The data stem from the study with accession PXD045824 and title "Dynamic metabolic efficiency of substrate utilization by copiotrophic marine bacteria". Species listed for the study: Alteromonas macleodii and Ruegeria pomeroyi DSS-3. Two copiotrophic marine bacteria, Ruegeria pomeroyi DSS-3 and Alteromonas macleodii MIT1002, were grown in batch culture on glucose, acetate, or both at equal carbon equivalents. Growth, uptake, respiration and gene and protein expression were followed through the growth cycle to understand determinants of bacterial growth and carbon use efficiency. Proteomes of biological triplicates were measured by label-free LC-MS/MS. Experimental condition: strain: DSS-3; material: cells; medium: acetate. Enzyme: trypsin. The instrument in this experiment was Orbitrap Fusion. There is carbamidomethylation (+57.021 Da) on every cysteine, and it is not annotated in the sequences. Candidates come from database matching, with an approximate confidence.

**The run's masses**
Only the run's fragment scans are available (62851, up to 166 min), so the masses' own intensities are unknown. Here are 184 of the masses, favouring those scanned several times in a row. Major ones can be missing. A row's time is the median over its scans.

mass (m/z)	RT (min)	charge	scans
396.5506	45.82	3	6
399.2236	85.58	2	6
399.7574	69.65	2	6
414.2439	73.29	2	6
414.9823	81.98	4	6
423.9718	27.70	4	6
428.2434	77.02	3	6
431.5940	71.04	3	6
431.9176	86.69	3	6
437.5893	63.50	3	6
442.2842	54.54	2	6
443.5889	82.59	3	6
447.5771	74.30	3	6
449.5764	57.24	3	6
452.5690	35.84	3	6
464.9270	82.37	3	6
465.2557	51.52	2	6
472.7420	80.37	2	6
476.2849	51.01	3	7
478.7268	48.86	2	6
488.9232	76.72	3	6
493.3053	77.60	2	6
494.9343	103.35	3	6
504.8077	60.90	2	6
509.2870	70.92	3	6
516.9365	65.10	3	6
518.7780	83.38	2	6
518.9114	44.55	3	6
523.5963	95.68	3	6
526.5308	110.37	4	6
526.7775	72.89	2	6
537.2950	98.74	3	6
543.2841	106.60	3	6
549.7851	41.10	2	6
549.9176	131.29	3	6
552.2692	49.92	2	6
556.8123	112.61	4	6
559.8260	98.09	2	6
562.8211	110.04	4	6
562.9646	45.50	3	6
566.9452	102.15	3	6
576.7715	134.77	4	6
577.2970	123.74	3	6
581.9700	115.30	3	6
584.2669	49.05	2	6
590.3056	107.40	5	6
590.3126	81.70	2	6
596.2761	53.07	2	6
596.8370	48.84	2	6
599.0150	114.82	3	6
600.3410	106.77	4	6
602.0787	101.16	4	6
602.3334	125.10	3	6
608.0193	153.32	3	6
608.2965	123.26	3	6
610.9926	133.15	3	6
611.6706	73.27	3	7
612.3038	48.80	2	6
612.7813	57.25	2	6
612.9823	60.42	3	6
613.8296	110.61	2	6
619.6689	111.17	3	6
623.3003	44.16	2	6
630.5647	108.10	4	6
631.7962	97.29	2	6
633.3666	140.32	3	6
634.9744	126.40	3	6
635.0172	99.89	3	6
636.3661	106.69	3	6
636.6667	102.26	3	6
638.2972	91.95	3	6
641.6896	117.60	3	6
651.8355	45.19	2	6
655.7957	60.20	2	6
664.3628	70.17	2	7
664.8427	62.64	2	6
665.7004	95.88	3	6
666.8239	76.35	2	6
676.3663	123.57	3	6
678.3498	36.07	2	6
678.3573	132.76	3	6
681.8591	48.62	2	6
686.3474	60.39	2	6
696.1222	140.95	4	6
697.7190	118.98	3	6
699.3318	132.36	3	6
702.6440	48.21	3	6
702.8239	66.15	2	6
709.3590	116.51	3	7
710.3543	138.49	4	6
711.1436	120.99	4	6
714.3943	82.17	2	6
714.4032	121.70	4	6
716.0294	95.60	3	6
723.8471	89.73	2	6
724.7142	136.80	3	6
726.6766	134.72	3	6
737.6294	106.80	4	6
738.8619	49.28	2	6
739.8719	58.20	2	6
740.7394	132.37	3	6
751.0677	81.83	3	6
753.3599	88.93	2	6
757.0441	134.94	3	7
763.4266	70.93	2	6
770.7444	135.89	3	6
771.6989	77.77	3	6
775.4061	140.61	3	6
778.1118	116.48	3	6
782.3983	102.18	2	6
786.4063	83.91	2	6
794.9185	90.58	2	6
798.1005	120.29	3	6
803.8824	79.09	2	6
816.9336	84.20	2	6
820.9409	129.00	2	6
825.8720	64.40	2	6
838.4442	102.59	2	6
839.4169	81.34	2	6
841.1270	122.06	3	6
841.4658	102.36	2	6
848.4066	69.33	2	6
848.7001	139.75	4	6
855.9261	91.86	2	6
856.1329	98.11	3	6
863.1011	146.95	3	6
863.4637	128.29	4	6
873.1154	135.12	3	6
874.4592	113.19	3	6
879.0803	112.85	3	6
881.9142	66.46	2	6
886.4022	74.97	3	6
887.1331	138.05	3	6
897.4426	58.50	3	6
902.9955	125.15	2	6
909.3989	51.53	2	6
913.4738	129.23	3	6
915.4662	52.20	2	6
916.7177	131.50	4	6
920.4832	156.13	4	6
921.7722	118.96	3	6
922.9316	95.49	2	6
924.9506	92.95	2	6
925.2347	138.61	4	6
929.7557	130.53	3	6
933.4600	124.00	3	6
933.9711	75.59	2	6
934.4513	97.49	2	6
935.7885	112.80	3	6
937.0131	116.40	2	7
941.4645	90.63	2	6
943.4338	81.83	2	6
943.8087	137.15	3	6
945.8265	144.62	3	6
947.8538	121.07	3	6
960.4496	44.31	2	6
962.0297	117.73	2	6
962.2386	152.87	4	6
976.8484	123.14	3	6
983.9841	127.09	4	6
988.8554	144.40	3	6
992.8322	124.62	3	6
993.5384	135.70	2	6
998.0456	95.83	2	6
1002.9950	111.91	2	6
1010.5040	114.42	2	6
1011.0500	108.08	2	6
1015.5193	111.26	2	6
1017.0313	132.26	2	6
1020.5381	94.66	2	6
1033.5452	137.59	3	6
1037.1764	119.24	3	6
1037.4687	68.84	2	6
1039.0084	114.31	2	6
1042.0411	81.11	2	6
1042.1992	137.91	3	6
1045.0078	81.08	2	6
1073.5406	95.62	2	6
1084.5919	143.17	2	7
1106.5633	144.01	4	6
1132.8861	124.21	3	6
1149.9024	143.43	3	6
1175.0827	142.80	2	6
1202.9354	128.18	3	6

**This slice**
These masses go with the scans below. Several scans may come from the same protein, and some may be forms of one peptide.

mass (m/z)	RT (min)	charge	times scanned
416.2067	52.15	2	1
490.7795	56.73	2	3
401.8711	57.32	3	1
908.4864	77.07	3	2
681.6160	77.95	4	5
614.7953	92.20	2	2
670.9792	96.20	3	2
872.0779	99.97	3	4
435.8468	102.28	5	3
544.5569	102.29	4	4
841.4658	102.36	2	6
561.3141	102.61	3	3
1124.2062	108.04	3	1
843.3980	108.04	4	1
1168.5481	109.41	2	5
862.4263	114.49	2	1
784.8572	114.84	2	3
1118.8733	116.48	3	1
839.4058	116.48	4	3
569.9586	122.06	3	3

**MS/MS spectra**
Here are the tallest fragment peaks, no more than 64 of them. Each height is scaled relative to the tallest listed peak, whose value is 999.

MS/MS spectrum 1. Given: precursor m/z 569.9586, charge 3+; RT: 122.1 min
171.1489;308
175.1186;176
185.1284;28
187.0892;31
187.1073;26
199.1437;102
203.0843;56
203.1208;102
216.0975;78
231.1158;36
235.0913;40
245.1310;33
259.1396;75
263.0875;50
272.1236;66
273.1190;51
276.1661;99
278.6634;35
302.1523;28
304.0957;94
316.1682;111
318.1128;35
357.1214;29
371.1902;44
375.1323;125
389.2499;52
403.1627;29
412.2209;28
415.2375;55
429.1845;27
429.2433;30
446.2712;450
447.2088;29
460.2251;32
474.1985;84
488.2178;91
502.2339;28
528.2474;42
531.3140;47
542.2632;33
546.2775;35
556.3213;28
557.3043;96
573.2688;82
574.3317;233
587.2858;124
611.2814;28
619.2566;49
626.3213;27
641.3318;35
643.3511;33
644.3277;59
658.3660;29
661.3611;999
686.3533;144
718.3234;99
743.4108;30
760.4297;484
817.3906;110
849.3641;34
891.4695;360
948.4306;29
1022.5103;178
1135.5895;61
Peptide call: VVGDMALMMVSQGLTR - confident, 99%
Identified fragments: 175.12 [y1], 276.17 [y2], 389.25 [y3], 446.27 [y4], 574.33 [y5], 661.36 [y6], 760.43 [y7], 891.47 [y8], 1022.51 [y9], 1135.59 [y10], 199.14 [b2], 371.19 [b4], 502.23 [b5], 573.27 [b6], 686.35 [b7], 817.39 [b8], 948.43 [b9], 259.14 [y2-17], 429.24 [y4-17], 556.32 [y5-18], 557.30 [y5-17], 278.66 [y5-18^2], 643.35 [y6-18], 171.15 [a2], 185.13 [internal-AL], 187.11 [internal-VS], 203.08 [internal-MA], 203.12 [internal-MV-28], 216.10 [internal-SQ], 231.12 [internal-MV], 235.09 [internal-MM-28], 245.13 [internal-LM], 263.09 [internal-MM], 272.12 [internal-VGD], 273.12 [internal-SQG], 304.10 [internal-GDM], 316.17 [internal-MAL], 318.11 [internal-DMA], 375.13 [internal-GDMA], 403.16 [internal-VGDM], 447.21 [internal-MALM]

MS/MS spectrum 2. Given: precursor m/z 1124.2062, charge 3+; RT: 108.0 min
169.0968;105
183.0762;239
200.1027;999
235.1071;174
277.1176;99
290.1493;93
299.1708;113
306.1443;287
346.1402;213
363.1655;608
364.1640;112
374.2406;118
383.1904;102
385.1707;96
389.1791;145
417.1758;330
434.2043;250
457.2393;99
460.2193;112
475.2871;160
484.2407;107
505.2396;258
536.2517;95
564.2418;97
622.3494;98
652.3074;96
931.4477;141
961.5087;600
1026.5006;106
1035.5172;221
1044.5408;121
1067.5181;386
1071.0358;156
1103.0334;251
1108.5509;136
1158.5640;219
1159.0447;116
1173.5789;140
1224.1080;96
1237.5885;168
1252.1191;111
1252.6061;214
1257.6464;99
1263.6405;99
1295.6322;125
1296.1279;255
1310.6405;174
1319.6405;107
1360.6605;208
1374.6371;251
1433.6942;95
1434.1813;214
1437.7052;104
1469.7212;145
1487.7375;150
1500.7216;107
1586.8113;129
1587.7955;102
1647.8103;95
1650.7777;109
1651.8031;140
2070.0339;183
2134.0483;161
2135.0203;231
Peptide call: AQYAAFESGLQAPASEVYLHEM[Oxidation]PGGQFTNLK - confident, 99%
Identified fragments: 374.24 [y3], 475.29 [y4], 622.35 [y5], 961.51 [y9], 1108.55 [y10], 1374.64 [y12], 1487.74 [y13], 1650.78 [y14], 1103.03 [y20^2], 1252.12 [y23^2], 1295.63 [y24^2], 1433.69 [y26^2], 200.10 [b2], 363.17 [b3], 434.20 [b4], 505.24 [b5], 652.31 [b6], 1237.59 [b12], 2134.05 [b20], 1067.52 [b20^2], 1044.54 [y10-64], 1310.64 [y12-64], 1469.72 [y13-18], 931.45 [y16-17^2], 2070.03 [y19-64], 1071.04 [y20-64^2], 1158.56 [y21-17^2], 1263.64 [y24-64^2], 183.08 [b2-17], 346.14 [b3-17], 417.18 [b4-17], 169.10 [internal-AP], 235.11 [internal-YA], 277.12 [internal-FE], 290.15 [internal-AAF], 299.17 [internal-GLQ], 306.14 [internal-YAA], 385.17 [internal-PASE], 484.24 [internal-PASEV], 1296.13 [y24^2 13C]

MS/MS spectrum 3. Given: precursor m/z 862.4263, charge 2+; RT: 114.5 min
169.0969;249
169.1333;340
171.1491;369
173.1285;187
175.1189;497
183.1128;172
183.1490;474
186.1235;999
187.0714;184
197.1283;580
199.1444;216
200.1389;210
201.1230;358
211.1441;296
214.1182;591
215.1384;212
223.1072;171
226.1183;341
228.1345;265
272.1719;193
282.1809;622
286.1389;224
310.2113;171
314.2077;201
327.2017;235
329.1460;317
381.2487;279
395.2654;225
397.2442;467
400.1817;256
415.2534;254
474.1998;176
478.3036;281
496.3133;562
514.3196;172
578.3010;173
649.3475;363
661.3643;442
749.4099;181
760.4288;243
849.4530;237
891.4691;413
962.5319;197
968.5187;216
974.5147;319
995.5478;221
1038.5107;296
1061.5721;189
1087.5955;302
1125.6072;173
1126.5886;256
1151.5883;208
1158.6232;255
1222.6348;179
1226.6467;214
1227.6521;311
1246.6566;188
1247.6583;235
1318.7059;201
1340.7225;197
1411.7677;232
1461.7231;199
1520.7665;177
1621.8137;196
Relative to scan 1, the neutral mass is about 15.98 Da heavier. The peaks in common include that scan's b2, y1, y6, y7 and y8. Moved by the same mass: that scan's y9 to 1038.51, y10 to 1151.59.
Peptide call: VVGDMALM[Oxidation]MVSQGLTR - confident, 98%
Identified fragments: 175.12 [y1], 661.36 [y6], 760.43 [y7], 891.47 [y8], 1038.51 [y9], 1151.59 [y10], 1222.63 [y11], 199.14 [b2], 974.51 [y9-64], 1087.60 [y10-64], 1158.62 [y11-64], 1461.72 [y14-64], 171.15 [a2]

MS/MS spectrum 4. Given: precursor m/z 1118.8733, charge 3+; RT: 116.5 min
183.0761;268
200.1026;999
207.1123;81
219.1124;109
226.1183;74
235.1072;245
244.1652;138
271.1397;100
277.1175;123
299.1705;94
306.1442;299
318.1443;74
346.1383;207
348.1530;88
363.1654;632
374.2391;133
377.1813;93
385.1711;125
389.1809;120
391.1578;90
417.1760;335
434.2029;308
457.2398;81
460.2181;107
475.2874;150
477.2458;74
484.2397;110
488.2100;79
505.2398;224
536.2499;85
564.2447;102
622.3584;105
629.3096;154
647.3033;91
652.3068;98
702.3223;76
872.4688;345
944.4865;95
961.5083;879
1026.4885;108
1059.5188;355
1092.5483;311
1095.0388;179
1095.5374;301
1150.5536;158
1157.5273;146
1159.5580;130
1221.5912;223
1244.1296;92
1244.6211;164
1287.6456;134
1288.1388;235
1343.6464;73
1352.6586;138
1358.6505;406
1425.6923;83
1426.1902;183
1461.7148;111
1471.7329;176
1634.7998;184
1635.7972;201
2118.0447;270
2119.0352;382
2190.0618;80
Against scan 2, the neutral mass is about 16.00 Da lighter. Recurring here: that scan's b3, b4, b5, b6, y3, y4, y5 and y9. Moved by the same mass, divided by the ion's charge: that scan's y10 to 1092.55, y12 to 1358.65, y13 to 1471.73, y14 to 1634.80, y20^2 to 1095.04.
Peptide call: AQYAAFESGLQAPASEVYLHEMPGGQFTNLK - confident, 99%
Identified fragments: 374.24 [y3], 475.29 [y4], 622.36 [y5], 961.51 [y9], 1092.55 [y10], 1221.59 [y11], 1358.65 [y12], 1471.73 [y13], 1634.80 [y14], 2118.04 [y19], 1059.52 [y19^2], 1095.04 [y20^2], 1244.13 [y23^2], 1287.65 [y24^2], 1425.69 [y26^2], 200.10 [b2], 363.17 [b3], 434.20 [b4], 505.24 [b5], 652.31 [b6], 944.49 [y9-17], 1150.55 [y21-17^2], 1343.65 [y25-17^2], 183.08 [b2-17], 346.14 [b3-17], 417.18 [b4-17], 488.21 [b5-17], 477.25 [a5], 207.11 [internal-YA-28], 219.11 [internal-AF], 235.11 [internal-YA], 277.12 [internal-FE], 299.17 [internal-GLQ], 306.14 [internal-YAA], 348.15 [internal-AFE], 377.18 [internal-QFT], 385.17 [internal-PASE], 484.24 [internal-PASEV], 647.30 [internal-PASEVY], 1095.54 [y20^2 13C], 1244.62 [y23^2 13C], 1288.14 [y24^2 13C], 1426.19 [y26^2 13C], 1635.80 [y14 13C], 2119.04 [y19 13C]

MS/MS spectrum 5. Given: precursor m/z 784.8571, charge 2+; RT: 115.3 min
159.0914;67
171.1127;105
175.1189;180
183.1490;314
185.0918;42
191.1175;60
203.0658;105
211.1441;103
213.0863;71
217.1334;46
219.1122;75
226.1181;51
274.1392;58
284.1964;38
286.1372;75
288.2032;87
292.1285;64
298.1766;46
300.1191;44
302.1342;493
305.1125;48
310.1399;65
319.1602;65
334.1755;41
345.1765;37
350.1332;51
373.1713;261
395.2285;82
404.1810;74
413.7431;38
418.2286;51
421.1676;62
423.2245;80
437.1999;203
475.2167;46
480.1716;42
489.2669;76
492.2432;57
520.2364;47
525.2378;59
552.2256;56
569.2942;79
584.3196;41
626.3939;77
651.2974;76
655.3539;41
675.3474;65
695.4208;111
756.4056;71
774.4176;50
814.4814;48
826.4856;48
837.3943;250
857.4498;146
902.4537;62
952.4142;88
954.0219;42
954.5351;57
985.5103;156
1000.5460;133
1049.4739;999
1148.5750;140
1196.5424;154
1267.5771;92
Peptide call: SDVAFPDSVVDMMR - confident, 99%
Identified fragments: 175.12 [y1], 437.20 [y3], 552.23 [y4], 651.30 [y5], 837.39 [y7], 952.41 [y8], 1049.47 [y9], 525.24 [y9^2], 1196.54 [y10], 1267.58 [y11], 203.07 [b2], 302.13 [b3], 373.17 [b4], 520.24 [b5], 274.14 [a3], 345.18 [a4], 492.24 [a5], 171.11 [internal-VA], 185.09 [internal-PD-28], 191.12 [internal-AF-28], 213.09 [internal-PD], 219.11 [internal-AF], 286.14 [internal-DVA], 300.12 [internal-PDS]

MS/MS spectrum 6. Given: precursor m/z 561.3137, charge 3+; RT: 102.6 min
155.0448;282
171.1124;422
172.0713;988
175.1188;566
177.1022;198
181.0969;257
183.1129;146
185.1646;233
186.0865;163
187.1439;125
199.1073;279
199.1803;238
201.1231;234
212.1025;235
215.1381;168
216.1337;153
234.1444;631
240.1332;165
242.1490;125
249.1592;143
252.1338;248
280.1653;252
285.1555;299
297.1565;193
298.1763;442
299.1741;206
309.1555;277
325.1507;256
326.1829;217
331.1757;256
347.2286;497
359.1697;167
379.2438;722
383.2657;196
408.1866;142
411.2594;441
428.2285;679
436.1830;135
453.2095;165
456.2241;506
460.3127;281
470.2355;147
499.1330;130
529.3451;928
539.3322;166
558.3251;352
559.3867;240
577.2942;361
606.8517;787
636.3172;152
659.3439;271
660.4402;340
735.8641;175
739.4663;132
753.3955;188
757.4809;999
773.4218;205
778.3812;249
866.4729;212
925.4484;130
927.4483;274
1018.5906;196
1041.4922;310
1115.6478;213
Peptide call: GNLGQPPGGFPTVILSK - confident, 99%
Identified fragments: 234.14 [y2], 347.23 [y3], 460.31 [y4], 757.48 [y7], 379.24 [y7^2], 1018.59 [y10], 1115.65 [y11], 558.33 [y11^2], 606.85 [y12^2], 172.07 [b2], 285.16 [b3], 470.24 [b5], 778.38 [b9], 925.45 [b10], 216.13 [y2-18], 739.47 [y7-18], 155.04 [b2-17], 325.15 [b4-17], 453.21 [b5-17], 171.11 [internal-LG], 181.10 [internal-PT-18], 183.11 [internal-TV-18], 186.09 [internal-GQ], 199.11 [internal-PT], 201.12 [internal-TV], 212.10 [internal-PGG], 252.13 [internal-PPG], 280.17 [internal-PTV-18], 298.18 [internal-PTV], 309.16 [internal-PPGG], 359.17 [internal-PGGF], 411.26 [internal-PTVI], 456.22 [internal-PPGGF]

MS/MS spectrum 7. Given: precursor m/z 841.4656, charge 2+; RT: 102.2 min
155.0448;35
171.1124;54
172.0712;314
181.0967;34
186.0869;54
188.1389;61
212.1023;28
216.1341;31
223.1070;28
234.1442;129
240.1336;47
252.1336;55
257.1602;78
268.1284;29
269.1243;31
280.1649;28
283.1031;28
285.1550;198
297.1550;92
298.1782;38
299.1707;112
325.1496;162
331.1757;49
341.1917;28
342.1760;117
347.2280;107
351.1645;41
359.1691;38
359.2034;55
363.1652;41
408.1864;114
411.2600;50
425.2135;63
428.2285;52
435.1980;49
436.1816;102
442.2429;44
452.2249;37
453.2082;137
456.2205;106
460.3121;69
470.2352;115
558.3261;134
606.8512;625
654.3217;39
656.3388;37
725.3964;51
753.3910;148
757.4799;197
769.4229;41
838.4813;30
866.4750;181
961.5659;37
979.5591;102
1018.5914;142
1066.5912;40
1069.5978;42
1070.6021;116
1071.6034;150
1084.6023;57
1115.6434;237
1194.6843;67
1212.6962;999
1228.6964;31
The same neutral mass as scan 6, in a different charge state and at about the same time. Recurring here: scan 6's y2, y3, y4, y7, y10, y11, y11^2 and y12^2.
Peptide call: GNLGQPPGGFPTVILSK - confident, 99%
Identified fragments: 234.14 [y2], 347.23 [y3], 460.31 [y4], 757.48 [y7], 961.57 [y9], 1018.59 [y10], 1115.64 [y11], 558.33 [y11^2], 1212.70 [y12], 606.85 [y12^2], 172.07 [b2], 285.16 [b3], 342.18 [b4], 470.24 [b5], 216.13 [y2-18], 1194.68 [y12-18], 155.04 [b2-17], 268.13 [b3-17], 325.15 [b4-17], 452.22 [b5-18], 453.21 [b5-17], 257.16 [a3], 442.24 [a5], 171.11 [internal-LG], 186.09 [internal-GQ], 212.10 [internal-PGG], 252.13 [internal-PPG], 299.17 [internal-LGQ], 359.17 [internal-PGGF], 411.26 [internal-PTVI], 456.22 [internal-PPGGF]

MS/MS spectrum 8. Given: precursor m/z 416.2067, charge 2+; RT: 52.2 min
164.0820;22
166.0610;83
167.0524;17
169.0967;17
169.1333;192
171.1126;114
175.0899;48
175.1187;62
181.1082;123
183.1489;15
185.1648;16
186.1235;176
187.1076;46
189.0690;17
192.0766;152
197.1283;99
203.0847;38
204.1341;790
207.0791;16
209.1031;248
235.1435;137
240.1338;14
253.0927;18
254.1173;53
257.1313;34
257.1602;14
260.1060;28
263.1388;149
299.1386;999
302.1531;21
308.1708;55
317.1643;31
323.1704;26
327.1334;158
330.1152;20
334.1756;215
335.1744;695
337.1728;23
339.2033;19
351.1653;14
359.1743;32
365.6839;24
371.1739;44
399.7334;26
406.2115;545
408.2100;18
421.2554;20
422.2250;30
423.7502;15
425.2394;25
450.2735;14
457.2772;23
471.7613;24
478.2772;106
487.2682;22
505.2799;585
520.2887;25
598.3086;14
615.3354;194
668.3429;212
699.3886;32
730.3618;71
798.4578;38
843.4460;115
Peptide call: YYVAMGK - confident, 99%
Identified fragments: 204.13 [y2], 335.17 [y3], 406.21 [y4], 505.28 [y5], 668.34 [y6], 327.13 [b2], 186.12 [y2-18], 187.11 [y2-17], 317.16 [y3-18], 299.14 [a2], 171.11 [internal-VA], 175.09 [internal-AM-28], 189.07 [internal-MG], 203.08 [internal-AM], 235.14 [internal-YV-28], 260.11 [internal-AMG], 263.14 [internal-YV], 302.15 [internal-VAM], 334.18 [internal-YVA], 359.17 [internal-VAMG]

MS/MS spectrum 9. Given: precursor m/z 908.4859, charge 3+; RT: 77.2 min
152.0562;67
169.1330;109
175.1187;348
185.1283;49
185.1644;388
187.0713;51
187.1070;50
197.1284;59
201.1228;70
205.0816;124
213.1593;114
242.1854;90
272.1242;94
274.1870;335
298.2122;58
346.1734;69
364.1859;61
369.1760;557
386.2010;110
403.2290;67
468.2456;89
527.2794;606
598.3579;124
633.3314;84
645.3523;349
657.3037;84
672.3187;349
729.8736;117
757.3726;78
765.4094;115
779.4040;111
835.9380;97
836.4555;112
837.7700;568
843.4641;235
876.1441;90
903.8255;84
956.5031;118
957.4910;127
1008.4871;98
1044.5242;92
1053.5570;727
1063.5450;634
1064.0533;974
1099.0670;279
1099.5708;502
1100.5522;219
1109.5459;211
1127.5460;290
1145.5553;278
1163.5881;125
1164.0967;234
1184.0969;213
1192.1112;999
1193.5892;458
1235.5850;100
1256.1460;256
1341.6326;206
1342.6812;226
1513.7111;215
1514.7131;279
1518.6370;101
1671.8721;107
Peptide call: VLKGEAPNTERPGAHLPPVDLEEVR - confident, 99%
Identified fragments: 175.12 [y1], 274.19 [y2], 403.23 [y3], 645.35 [y5], 956.50 [y8], 1053.56 [y9], 527.28 [y9^2], 1063.55 [y19^2], 1099.07 [y20^2], 1163.59 [y21^2], 1192.11 [y22^2], 1256.15 [y23^2], 837.77 [y23^3], 213.16 [b2], 598.36 [b6], 779.40 [b15^2], 835.94 [b16^2], 386.20 [y3-17], 185.16 [a2], 169.13 [internal-PV-28], 187.07 [internal-GE], 197.13 [internal-PV], 242.19 [internal-LK], 1064.05 [y19^2 13C], 1099.57 [y20^2 13C], 1164.10 [y21^2 13C]

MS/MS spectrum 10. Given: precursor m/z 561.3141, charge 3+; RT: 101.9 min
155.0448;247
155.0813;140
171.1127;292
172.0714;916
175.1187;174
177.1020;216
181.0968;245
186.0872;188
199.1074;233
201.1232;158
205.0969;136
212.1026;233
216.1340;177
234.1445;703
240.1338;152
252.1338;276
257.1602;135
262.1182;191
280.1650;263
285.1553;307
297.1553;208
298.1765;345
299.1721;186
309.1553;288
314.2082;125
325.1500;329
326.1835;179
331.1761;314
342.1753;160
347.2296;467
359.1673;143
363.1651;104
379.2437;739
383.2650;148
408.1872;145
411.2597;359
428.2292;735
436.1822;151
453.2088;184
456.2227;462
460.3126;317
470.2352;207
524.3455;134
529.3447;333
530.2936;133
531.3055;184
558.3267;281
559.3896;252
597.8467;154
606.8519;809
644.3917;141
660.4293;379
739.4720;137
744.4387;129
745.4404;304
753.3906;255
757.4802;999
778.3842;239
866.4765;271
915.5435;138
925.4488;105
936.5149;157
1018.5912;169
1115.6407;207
Same precursor as scan 6. Shared peaks include scan 6's y3, y4, y7, y7^2, y10, y11, y11^2 and y12^2.
Peptide call: GNLGQPPGGFPTVILSK - confident, 99%
Identified fragments: 234.14 [y2], 347.23 [y3], 460.31 [y4], 660.43 [y6], 757.48 [y7], 379.24 [y7^2], 1018.59 [y10], 1115.64 [y11], 558.33 [y11^2], 606.85 [y12^2], 172.07 [b2], 285.16 [b3], 342.18 [b4], 470.24 [b5], 778.38 [b9], 925.45 [b10], 216.13 [y2-18], 739.47 [y7-18], 597.85 [y12-18^2], 155.04 [b2-17], 325.15 [b4-17], 453.21 [b5-17], 257.16 [a3], 155.08 [internal-PG], 171.11 [internal-LG], 177.10 [internal-GF-28], 181.10 [internal-PT-18], 186.09 [internal-GQ], 199.11 [internal-PT], 201.12 [internal-TV], 205.10 [internal-GF], 212.10 [internal-PGG], 252.13 [internal-PPG], 262.12 [internal-GGF], 280.17 [internal-PTV-18], 298.18 [internal-PTV], 299.17 [internal-LGQ], 309.16 [internal-PPGG], 314.21 [internal-TVI], 411.26 [internal-PTVI], 456.22 [internal-PPGGF], 524.35 [internal-PTVIL]

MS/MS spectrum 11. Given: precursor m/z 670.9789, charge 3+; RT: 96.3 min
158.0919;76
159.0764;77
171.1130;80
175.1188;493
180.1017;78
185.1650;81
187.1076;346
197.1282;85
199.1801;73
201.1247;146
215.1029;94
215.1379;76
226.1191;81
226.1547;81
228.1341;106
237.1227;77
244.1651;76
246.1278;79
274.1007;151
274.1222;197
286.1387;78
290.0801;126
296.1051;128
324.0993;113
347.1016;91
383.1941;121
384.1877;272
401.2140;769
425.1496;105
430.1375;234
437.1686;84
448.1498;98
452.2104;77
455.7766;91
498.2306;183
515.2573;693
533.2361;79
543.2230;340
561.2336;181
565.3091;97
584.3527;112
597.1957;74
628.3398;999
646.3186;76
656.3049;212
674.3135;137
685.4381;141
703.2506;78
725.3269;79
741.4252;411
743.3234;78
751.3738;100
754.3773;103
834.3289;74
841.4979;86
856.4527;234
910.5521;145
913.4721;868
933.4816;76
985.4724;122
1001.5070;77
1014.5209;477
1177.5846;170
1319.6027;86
Peptide call: ICEGTICYTGDILNPER - confident, 99%
Identified fragments: 175.12 [y1], 401.21 [y3], 515.26 [y4], 628.34 [y5], 741.43 [y6], 856.45 [y7], 913.47 [y8], 1014.52 [y9], 1177.58 [y10], 274.12 [b2], 561.23 [b5], 674.31 [b6], 158.09 [y1-17], 384.19 [y3-17], 498.23 [y4-17], 1319.60 [y11-18], 543.22 [b5-18], 656.30 [b6-18], 246.13 [a2], 533.24 [a5], 646.32 [a6], 159.08 [internal-GT], 197.13 [internal-TI-18], 215.14 [internal-TI], 228.13 [internal-LN], 274.10 [internal-TGD], 286.14 [internal-GDI], 290.08 [internal-CE], 296.11 [internal-CY-28], 324.10 [internal-CY], 347.10 [internal-CEG], 425.15 [internal-CYT], 437.17 [internal-YTGD], 448.15 [internal-CEGT]

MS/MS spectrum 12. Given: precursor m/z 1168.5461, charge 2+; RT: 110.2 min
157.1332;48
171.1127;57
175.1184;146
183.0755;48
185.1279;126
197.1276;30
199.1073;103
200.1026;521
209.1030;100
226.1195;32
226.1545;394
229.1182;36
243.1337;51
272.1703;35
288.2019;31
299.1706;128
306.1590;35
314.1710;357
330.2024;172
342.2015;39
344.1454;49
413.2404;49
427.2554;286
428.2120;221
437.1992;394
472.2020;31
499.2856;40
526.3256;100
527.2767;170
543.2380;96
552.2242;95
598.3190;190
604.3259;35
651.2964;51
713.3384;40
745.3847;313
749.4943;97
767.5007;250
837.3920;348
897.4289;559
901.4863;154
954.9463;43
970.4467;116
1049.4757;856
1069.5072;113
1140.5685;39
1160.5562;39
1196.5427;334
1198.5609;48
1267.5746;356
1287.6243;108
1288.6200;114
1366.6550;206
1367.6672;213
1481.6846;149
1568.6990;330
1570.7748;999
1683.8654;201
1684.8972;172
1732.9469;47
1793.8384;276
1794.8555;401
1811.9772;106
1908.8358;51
Against scan 5, the neutral mass is about 767.38 Da heavier. The peaks in common include scan 5's y1, y3, y4, y5, y7, y9, y10 and y11. Shifted by that mass: that scan's b2 to 970.45 (b9 here), b3 to 1069.51 (b10 here), b4 to 1140.57 (b11 here), b5 to 1287.62 (b12 here).
Peptide call: AQVEDPKSDVAFPDSVVDMMR - confident, 99%
Identified fragments: 175.12 [y1], 306.16 [y2], 437.20 [y3], 552.22 [y4], 651.30 [y5], 837.39 [y7], 1049.48 [y9], 1196.54 [y10], 1267.57 [y11], 1366.66 [y12], 1481.68 [y13], 1568.70 [y14], 1793.84 [y16], 897.43 [y16^2], 954.95 [y17^2], 200.10 [b2], 299.17 [b3], 428.21 [b4], 543.24 [b5], 970.45 [b9], 1069.51 [b10], 1140.57 [b11], 1287.62 [b12], 183.08 [b2-17], 1367.67 [b13-17], 171.11 [internal-VA], 226.15 [internal-PK], 229.12 [internal-VE], 314.17 [internal-VVD], 344.15 [internal-VED], 472.20 [internal-QVED], 598.32 [internal-PKSDVA], 1288.62 [b12 13C], 1794.86 [y16 13C]

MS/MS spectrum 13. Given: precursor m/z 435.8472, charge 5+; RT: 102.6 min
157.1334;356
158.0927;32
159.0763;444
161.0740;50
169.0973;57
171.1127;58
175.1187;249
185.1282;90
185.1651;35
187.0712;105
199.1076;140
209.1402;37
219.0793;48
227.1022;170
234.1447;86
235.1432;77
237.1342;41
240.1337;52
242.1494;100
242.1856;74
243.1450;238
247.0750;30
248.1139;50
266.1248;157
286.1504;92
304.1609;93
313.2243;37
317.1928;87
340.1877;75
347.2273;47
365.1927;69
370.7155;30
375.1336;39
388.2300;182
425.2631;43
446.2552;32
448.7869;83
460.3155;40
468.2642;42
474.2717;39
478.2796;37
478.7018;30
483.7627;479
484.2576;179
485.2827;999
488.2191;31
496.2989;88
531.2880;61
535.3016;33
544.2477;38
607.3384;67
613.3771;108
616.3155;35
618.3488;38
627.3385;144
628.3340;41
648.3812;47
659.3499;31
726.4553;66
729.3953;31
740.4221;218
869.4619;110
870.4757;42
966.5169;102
Peptide call: DAGAHVLGLKDMAGLLKPAAAR - probable, 90%
Identified fragments: 175.12 [y1], 317.19 [y3], 388.23 [y4], 485.28 [y5], 243.15 [y5^2], 613.38 [y6], 726.46 [y7], 448.79 [y9^2], 607.34 [y12^2], 187.07 [b2], 158.09 [y1-17], 159.08 [a2], 240.13 [internal-PAA], 242.15 [internal-AGL], 266.12 [internal-GAH], 365.19 [internal-GAHV], 375.13 [internal-DMAG]

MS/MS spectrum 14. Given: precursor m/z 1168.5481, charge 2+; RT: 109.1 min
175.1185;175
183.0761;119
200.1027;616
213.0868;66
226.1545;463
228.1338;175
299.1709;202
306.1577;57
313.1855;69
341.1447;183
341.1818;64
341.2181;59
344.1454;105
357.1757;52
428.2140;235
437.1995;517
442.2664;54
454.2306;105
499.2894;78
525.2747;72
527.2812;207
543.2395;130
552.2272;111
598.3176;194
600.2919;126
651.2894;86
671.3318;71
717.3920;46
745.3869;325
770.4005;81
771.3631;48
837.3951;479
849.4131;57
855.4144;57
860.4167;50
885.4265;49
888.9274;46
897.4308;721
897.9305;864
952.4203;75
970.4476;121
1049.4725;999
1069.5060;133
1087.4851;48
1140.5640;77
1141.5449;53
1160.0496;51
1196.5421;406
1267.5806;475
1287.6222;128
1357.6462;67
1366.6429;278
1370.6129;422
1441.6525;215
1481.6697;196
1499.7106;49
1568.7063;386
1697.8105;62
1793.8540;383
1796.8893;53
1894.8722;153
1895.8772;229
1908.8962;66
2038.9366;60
Same precursor as scan 12. The peaks in common include that scan's y9, y10, y11, y12, y13, y14, y16 and y16^2.
Peptide call: AQVEDPKSDVAFPDSVVDMMR - confident, 99%
Identified fragments: 175.12 [y1], 306.16 [y2], 437.20 [y3], 552.23 [y4], 651.29 [y5], 837.40 [y7], 952.42 [y8], 1049.47 [y9], 1196.54 [y10], 1267.58 [y11], 1366.64 [y12], 1481.67 [y13], 1568.71 [y14], 1793.85 [y16], 897.43 [y16^2], 1908.90 [y17], 200.10 [b2], 299.17 [b3], 428.21 [b4], 543.24 [b5], 855.41 [b8], 970.45 [b9], 1069.51 [b10], 1287.62 [b12], 1499.71 [b14], 183.08 [b2-17], 213.09 [internal-DP], 226.15 [internal-PK], 228.13 [internal-QV], 313.19 [internal-PKS], 341.18 [internal-DPK], 344.15 [internal-VED], 357.18 [internal-QVE], 527.28 [internal-PKSDV], 598.32 [internal-PKSDVA], 897.93 [y16^2 13C]

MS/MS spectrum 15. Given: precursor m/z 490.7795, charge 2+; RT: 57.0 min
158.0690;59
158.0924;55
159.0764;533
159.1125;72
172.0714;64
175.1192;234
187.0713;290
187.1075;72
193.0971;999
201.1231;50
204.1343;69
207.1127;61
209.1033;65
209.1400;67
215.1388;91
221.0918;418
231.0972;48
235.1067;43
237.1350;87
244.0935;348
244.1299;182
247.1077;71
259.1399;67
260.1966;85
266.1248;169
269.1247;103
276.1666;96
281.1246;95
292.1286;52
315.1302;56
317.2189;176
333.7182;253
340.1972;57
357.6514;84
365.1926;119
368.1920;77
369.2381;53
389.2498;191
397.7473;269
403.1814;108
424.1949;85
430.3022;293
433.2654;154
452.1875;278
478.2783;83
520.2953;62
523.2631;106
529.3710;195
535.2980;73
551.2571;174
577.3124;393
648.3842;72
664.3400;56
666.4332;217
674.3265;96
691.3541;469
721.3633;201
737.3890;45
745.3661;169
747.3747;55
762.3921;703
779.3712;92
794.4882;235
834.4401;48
Peptide call: DAGAHVLGLK - confident, 99%
Identified fragments: 260.20 [y2], 317.22 [y3], 430.30 [y4], 529.37 [y5], 666.43 [y6], 333.72 [y6^2], 369.24 [y7^2], 794.49 [y8], 397.75 [y8^2], 433.27 [y9^2], 187.07 [b2], 244.09 [b3], 315.13 [b4], 452.19 [b5], 551.26 [b6], 664.34 [b7], 721.36 [b8], 834.44 [b9], 159.08 [a2], 424.19 [a5], 523.26 [a6], 266.12 [internal-GAH], 365.19 [internal-GAHV]
Likely interfering peptide: GYANGMLTR/2 at m/z 491.74, with 175.12 [y1], 221.09 [b2], 276.17 [y2], 292.13 [b3], 389.25 [y3], 577.31 [y5], 691.35 [y6], 762.39 [y7]

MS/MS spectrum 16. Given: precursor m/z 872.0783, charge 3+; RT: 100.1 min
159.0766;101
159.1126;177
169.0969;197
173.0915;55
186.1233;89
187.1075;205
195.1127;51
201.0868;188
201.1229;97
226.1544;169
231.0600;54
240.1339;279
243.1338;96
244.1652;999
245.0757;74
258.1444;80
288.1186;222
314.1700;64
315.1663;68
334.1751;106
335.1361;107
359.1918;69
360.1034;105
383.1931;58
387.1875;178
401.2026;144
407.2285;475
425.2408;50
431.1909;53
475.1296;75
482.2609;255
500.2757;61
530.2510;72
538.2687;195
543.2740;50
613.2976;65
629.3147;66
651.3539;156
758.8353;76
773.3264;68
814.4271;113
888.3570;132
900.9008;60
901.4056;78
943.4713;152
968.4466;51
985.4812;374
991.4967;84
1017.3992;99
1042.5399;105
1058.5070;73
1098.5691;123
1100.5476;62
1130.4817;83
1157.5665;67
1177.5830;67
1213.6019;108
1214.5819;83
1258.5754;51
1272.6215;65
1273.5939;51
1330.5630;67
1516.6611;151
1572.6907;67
Peptide call: VSAELEGKEVDDEDLNGYLMYPK - confident, 99%
Identified fragments: 244.17 [y2], 407.23 [y3], 538.27 [y4], 651.35 [y5], 985.48 [y8], 1098.57 [y9], 1213.60 [y10], 1572.69 [y13], 187.11 [b2], 258.14 [b3], 387.19 [b4], 500.28 [b5], 629.31 [b6], 814.43 [b8], 943.47 [b9], 1042.54 [b10], 1157.57 [b11], 1516.66 [b14], 758.84 [b14^2], 900.90 [b17^2], 226.15 [y2-18], 968.45 [y8-17], 169.10 [b2-18], 240.13 [b3-18], 482.26 [b5-18], 159.11 [a2], 359.19 [a4], 159.08 [internal-SA], 173.09 [internal-AE-28], 186.12 [internal-GK], 201.09 [internal-AE], 231.06 [internal-DD], 243.13 [internal-EL], 245.08 [internal-DE], 288.12 [internal-SAE], 314.17 [internal-AEL], 315.17 [internal-EGK], 334.18 [internal-GYL], 335.14 [internal-NGY], 360.10 [internal-DDE], 401.20 [internal-SAEL], 475.13 [internal-DDED], 901.41 [b17^2 13C]

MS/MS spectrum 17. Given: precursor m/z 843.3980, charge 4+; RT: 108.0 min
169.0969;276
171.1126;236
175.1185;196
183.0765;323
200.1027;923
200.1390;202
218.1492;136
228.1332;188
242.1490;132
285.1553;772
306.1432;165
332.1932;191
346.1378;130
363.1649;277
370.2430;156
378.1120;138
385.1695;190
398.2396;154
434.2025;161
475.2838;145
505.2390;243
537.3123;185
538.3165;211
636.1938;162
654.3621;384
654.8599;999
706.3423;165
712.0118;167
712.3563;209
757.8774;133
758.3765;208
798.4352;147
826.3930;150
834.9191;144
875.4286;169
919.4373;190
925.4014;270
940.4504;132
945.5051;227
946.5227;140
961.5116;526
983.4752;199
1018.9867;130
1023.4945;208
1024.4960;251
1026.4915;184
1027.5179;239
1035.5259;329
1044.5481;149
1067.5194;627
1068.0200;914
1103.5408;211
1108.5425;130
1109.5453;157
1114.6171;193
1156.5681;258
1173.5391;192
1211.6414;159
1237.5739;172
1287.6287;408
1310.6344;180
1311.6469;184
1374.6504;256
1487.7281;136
The same neutral mass as scan 2, in a different charge state and at about the same time. Recurring here: scan 2's b5, b12, b20^2, y4, y9, y10, y12 and y13.
Peptide call: AQYAAFESGLQAPASEVYLHEM[Oxidation]PGGQFTNLK - probable, 90%
Identified fragments: 475.28 [y4], 961.51 [y9], 1108.54 [y10], 1374.65 [y12], 1487.73 [y13], 875.43 [y15^2], 983.48 [y17^2], 1018.99 [y18^2], 712.01 [y19^3], 200.10 [b2], 363.16 [b3], 434.20 [b4], 505.24 [b5], 925.40 [b9], 1237.57 [b12], 1067.52 [b20^2], 1044.55 [y10-64], 183.08 [b2-17], 346.14 [b3-17], 306.14 [internal-YAA], 385.17 [internal-PASE], 1068.02 [b20^2 13C], 1109.55 [y10 13C]

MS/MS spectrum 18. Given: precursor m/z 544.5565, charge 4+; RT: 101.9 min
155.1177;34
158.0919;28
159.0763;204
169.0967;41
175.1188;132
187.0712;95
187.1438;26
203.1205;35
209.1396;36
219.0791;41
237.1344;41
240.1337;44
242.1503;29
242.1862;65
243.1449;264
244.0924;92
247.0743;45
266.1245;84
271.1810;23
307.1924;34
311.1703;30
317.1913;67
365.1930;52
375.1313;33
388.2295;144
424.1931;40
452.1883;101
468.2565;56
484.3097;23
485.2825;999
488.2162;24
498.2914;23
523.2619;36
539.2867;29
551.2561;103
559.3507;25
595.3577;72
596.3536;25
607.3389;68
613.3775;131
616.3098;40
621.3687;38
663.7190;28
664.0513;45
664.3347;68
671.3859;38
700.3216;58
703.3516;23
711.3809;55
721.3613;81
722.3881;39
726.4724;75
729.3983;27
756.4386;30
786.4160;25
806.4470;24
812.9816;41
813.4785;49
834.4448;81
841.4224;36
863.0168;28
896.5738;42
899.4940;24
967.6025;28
The same neutral mass as scan 13, in a different charge state. Recurring here: that scan's b2, y1, y3, y4, y5, y5^2, y6 and y12^2.
Peptide call: DAGAHVLGLKDMAGLLKPAAAR - confident, 99%
Identified fragments: 175.12 [y1], 317.19 [y3], 388.23 [y4], 485.28 [y5], 243.14 [y5^2], 613.38 [y6], 307.19 [y6^2], 896.57 [y9], 967.60 [y10], 484.31 [y10^2], 607.34 [y12^2], 671.39 [y13^2], 756.44 [y15^2], 812.98 [y16^2], 663.72 [y20^3], 187.07 [b2], 244.09 [b3], 452.19 [b5], 551.26 [b6], 664.33 [b7], 721.36 [b8], 834.44 [b9], 539.29 [b11^2], 158.09 [y1-17], 468.26 [y5-17], 596.35 [y6-17], 703.35 [b8-18], 159.08 [a2], 424.19 [a5], 523.26 [a6], 806.45 [a9], 169.10 [internal-PA], 209.14 [internal-HV-28], 219.08 [internal-DM-28], 237.13 [internal-HV], 240.13 [internal-PAA], 242.15 [internal-AGL], 242.19 [internal-LK], 247.07 [internal-DM], 266.12 [internal-GAH], 311.17 [internal-PAAA], 365.19 [internal-GAHV], 375.13 [internal-DMAG], 664.05 [y20^3 13C], 813.48 [y16^2 13C]

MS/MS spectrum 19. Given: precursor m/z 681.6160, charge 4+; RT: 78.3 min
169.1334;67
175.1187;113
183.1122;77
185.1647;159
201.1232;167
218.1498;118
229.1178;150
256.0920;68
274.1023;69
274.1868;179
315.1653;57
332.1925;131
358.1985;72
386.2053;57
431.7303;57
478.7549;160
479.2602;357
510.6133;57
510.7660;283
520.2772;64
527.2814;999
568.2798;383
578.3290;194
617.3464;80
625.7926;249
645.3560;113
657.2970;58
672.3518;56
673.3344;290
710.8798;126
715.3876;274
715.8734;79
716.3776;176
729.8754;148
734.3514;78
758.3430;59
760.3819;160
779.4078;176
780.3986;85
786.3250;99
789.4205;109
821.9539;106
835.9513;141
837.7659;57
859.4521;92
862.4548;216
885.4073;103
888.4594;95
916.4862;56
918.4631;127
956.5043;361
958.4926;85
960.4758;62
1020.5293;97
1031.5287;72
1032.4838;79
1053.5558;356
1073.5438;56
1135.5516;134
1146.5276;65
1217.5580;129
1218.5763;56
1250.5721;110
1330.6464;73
The same neutral mass as scan 9, in a different charge state. The peaks in common include scan 9's b16^2, y1, y2, y5, y8, y9, y9^2 and y23^3.
Peptide call: VLKGEAPNTERPGAHLPPVDLEEVR - confident, 99%
Identified fragments: 175.12 [y1], 274.19 [y2], 645.36 [y5], 760.38 [y6], 859.45 [y7], 956.50 [y8], 478.75 [y8^2], 1053.56 [y9], 527.28 [y9^2], 716.38 [y13^2], 837.77 [y23^3], 520.28 [b10^2], 710.88 [b14^2], 779.41 [b15^2], 835.95 [b16^2], 386.21 [y3-17], 1031.53 [b20-17^2], 185.16 [a2], 315.17 [internal-KGE]

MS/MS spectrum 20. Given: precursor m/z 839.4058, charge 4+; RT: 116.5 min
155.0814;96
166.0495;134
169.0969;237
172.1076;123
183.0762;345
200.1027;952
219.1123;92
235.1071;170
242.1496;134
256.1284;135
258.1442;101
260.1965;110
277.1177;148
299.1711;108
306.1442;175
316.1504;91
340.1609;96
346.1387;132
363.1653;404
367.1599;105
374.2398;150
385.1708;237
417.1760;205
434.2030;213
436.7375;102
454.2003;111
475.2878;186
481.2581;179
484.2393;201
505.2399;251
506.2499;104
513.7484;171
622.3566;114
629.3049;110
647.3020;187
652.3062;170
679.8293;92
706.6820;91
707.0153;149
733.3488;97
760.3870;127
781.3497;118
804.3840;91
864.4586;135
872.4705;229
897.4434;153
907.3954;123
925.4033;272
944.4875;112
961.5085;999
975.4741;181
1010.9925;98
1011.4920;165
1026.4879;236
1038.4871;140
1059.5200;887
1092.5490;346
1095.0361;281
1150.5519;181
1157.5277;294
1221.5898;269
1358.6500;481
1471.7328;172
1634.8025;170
The same neutral mass as scan 4, in a different charge state and at about the same time. The peaks in common include scan 4's y9, y10, y11, y12, y13, y14, y19^2 and y20^2.
Peptide call: AQYAAFESGLQAPASEVYLHEMPGGQFTNLK - confident, 99%
Identified fragments: 260.20 [y2], 374.24 [y3], 475.29 [y4], 622.36 [y5], 864.46 [y8], 961.51 [y9], 481.26 [y9^2], 1092.55 [y10], 1221.59 [y11], 1358.65 [y12], 679.83 [y12^2], 1471.73 [y13], 1634.80 [y14], 975.47 [y17^2], 1010.99 [y18^2], 1059.52 [y19^2], 706.68 [y19^3], 1095.04 [y20^2], 200.10 [b2], 363.17 [b3], 434.20 [b4], 505.24 [b5], 652.31 [b6], 781.35 [b7], 925.40 [b9], 1038.49 [b10], 944.49 [y9-17], 1150.55 [y21-17^2], 183.08 [b2-17], 346.14 [b3-17], 417.18 [b4-17], 907.40 [b9-18], 172.11 [a2], 155.08 [internal-PG], 169.10 [internal-AP], 219.11 [internal-AF], 235.11 [internal-YA], 242.15 [internal-LQ], 256.13 [internal-PAS], 258.14 [internal-SGL], 277.12 [internal-FE], 299.17 [internal-GLQ], 306.14 [internal-YAA], 316.15 [internal-SEV], 340.16 [internal-PGGQ], 385.17 [internal-PASE], 484.24 [internal-PASEV], 647.30 [internal-PASEVY], 707.02 [y19^3 13C], 1011.49 [y18^2 13C]

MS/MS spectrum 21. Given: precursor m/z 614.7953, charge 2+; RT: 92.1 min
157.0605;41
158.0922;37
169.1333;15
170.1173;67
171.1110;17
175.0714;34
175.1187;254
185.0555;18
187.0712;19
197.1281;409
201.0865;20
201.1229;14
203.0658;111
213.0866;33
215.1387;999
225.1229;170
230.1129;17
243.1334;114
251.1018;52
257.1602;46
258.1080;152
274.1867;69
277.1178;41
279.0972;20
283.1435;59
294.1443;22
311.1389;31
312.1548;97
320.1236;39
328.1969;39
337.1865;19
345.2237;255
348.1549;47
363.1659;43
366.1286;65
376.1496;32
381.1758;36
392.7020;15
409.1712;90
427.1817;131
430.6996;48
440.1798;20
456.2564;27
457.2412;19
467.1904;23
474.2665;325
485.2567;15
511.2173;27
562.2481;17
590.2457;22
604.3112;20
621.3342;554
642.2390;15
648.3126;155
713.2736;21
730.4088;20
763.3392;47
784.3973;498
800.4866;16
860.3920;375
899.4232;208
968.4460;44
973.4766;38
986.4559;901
Peptide call: EISDYFEAVR - confident, 99%
Identified fragments: 175.12 [y1], 274.19 [y2], 345.22 [y3], 474.27 [y4], 621.33 [y5], 784.40 [y6], 392.70 [y6^2], 899.42 [y7], 986.46 [y8], 243.13 [b2], 158.09 [y1-17], 257.16 [y2-17], 328.20 [y3-17], 456.26 [y4-18], 457.24 [y4-17], 604.31 [y5-17], 968.45 [y8-18], 225.12 [b2-18], 312.15 [b3-18], 427.18 [b4-18], 590.25 [b5-18], 215.14 [a2], 171.11 [internal-AV], 175.07 [internal-SD-28], 185.06 [internal-SD-18], 201.09 [internal-EA], 201.12 [internal-IS], 203.07 [internal-SD], 251.10 [internal-DY-28], 277.12 [internal-FE], 279.10 [internal-DY], 283.14 [internal-YF-28], 311.14 [internal-YF], 348.15 [internal-FEA], 366.13 [internal-SDY], 440.18 [internal-YFE], 511.22 [internal-YFEA]
Likely interfering peptide: GAELPDYYFR/2 at m/z 615.79, with 258.11 [b3], 648.31 [y4], 763.34 [y5], 860.39 [y6], 973.48 [y7]

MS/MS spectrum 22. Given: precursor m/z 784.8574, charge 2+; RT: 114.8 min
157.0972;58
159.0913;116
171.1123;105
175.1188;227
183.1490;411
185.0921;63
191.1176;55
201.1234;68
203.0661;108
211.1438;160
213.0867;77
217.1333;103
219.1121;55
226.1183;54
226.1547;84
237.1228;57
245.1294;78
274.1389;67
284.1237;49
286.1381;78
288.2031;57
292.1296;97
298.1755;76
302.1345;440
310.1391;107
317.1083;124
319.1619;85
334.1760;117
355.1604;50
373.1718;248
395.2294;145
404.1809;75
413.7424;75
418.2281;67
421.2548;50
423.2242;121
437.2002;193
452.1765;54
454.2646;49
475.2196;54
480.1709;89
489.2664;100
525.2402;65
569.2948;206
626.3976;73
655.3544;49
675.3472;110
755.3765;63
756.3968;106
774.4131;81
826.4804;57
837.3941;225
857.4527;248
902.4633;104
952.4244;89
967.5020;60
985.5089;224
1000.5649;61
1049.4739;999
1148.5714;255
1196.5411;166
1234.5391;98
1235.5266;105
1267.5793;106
Same precursor as scan 5 and at about the same time. Recurring here: that scan's y1, y3, y7, y8, y9, y9^2, y10 and y11.
Peptide call: SDVAFPDSVVDMMR - confident, 99%
Identified fragments: 175.12 [y1], 437.20 [y3], 837.39 [y7], 952.42 [y8], 1049.47 [y9], 525.24 [y9^2], 1196.54 [y10], 1267.58 [y11], 203.07 [b2], 302.13 [b3], 373.17 [b4], 284.12 [b3-18], 355.16 [b4-18], 274.14 [a3], 286.14 [internal-DVA]

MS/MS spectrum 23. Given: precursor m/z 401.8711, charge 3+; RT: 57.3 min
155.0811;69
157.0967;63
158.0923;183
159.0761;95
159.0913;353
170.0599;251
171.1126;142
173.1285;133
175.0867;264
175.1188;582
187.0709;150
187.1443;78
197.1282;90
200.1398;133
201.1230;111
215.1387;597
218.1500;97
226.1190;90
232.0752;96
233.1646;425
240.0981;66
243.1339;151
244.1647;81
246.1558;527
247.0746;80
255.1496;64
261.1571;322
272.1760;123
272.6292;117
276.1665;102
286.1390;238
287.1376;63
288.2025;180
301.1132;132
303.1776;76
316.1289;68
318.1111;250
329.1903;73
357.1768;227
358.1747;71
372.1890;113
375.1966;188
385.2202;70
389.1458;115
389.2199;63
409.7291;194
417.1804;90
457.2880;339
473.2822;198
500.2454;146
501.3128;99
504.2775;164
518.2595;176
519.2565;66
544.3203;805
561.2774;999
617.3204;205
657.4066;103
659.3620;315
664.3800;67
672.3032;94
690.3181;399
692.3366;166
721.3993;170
Peptide call: VAMDAVVEQNK - probable, 90%
Identified fragments: 261.16 [y2], 389.22 [y3], 518.26 [y4], 617.32 [y5], 171.11 [b2], 417.18 [b4], 372.19 [y3-17], 500.25 [y4-18], 385.22 [y7-18^2]

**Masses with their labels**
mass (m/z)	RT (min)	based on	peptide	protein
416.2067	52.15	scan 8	YYVAMGK	pyc
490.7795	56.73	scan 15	DAGAHVLGLK	pyc
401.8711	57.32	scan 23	VAMDAVVEQNK	pyc
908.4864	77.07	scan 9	VLKGEAPNTERPGAHLPPVDLEEVR	pyc
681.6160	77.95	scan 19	VLKGEAPNTERPGAHLPPVDLEEVR	pyc
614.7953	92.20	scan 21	EISDYFEAVR	pyc
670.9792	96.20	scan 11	ICEGTICYTGDILNPER	pyc
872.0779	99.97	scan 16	VSAELEGKEVDDEDLNGYLMYPK	pyc
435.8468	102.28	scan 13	DAGAHVLGLKDMAGLLKPAAAR	pyc
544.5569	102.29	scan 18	DAGAHVLGLKDMAGLLKPAAAR	pyc
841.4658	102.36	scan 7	GNLGQPPGGFPTVILSK	pyc
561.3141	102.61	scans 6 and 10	GNLGQPPGGFPTVILSK	pyc
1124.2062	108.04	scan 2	AQYAAFESGLQAPASEVYLHEM[Oxidation]PGGQFTNLK	pyc
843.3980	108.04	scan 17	AQYAAFESGLQAPASEVYLHEM[Oxidation]PGGQFTNLK	pyc
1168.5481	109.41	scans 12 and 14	AQVEDPKSDVAFPDSVVDMMR	pyc
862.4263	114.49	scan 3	VVGDMALM[Oxidation]MVSQGLTR	pyc
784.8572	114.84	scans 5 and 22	SDVAFPDSVVDMMR	pyc
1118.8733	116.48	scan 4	AQYAAFESGLQAPASEVYLHEMPGGQFTNLK	pyc
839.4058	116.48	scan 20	AQYAAFESGLQAPASEVYLHEMPGGQFTNLK	pyc
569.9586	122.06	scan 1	VVGDMALMMVSQGLTR	pyc

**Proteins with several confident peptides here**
- Scans 1, 2, 3, 4, 5, 6, 7, 8, 9, 10, 11, 12, 13, 14, 15, 16, 17, 18, 19, 20, 21, 22 and 23: 13 peptides of Pyruvate carboxylase (pyc, Q5LU87). These scans cover residues 657-684, 691-697, 701-722, 801-841, 879-957 and 960-982 of its 1145 residues.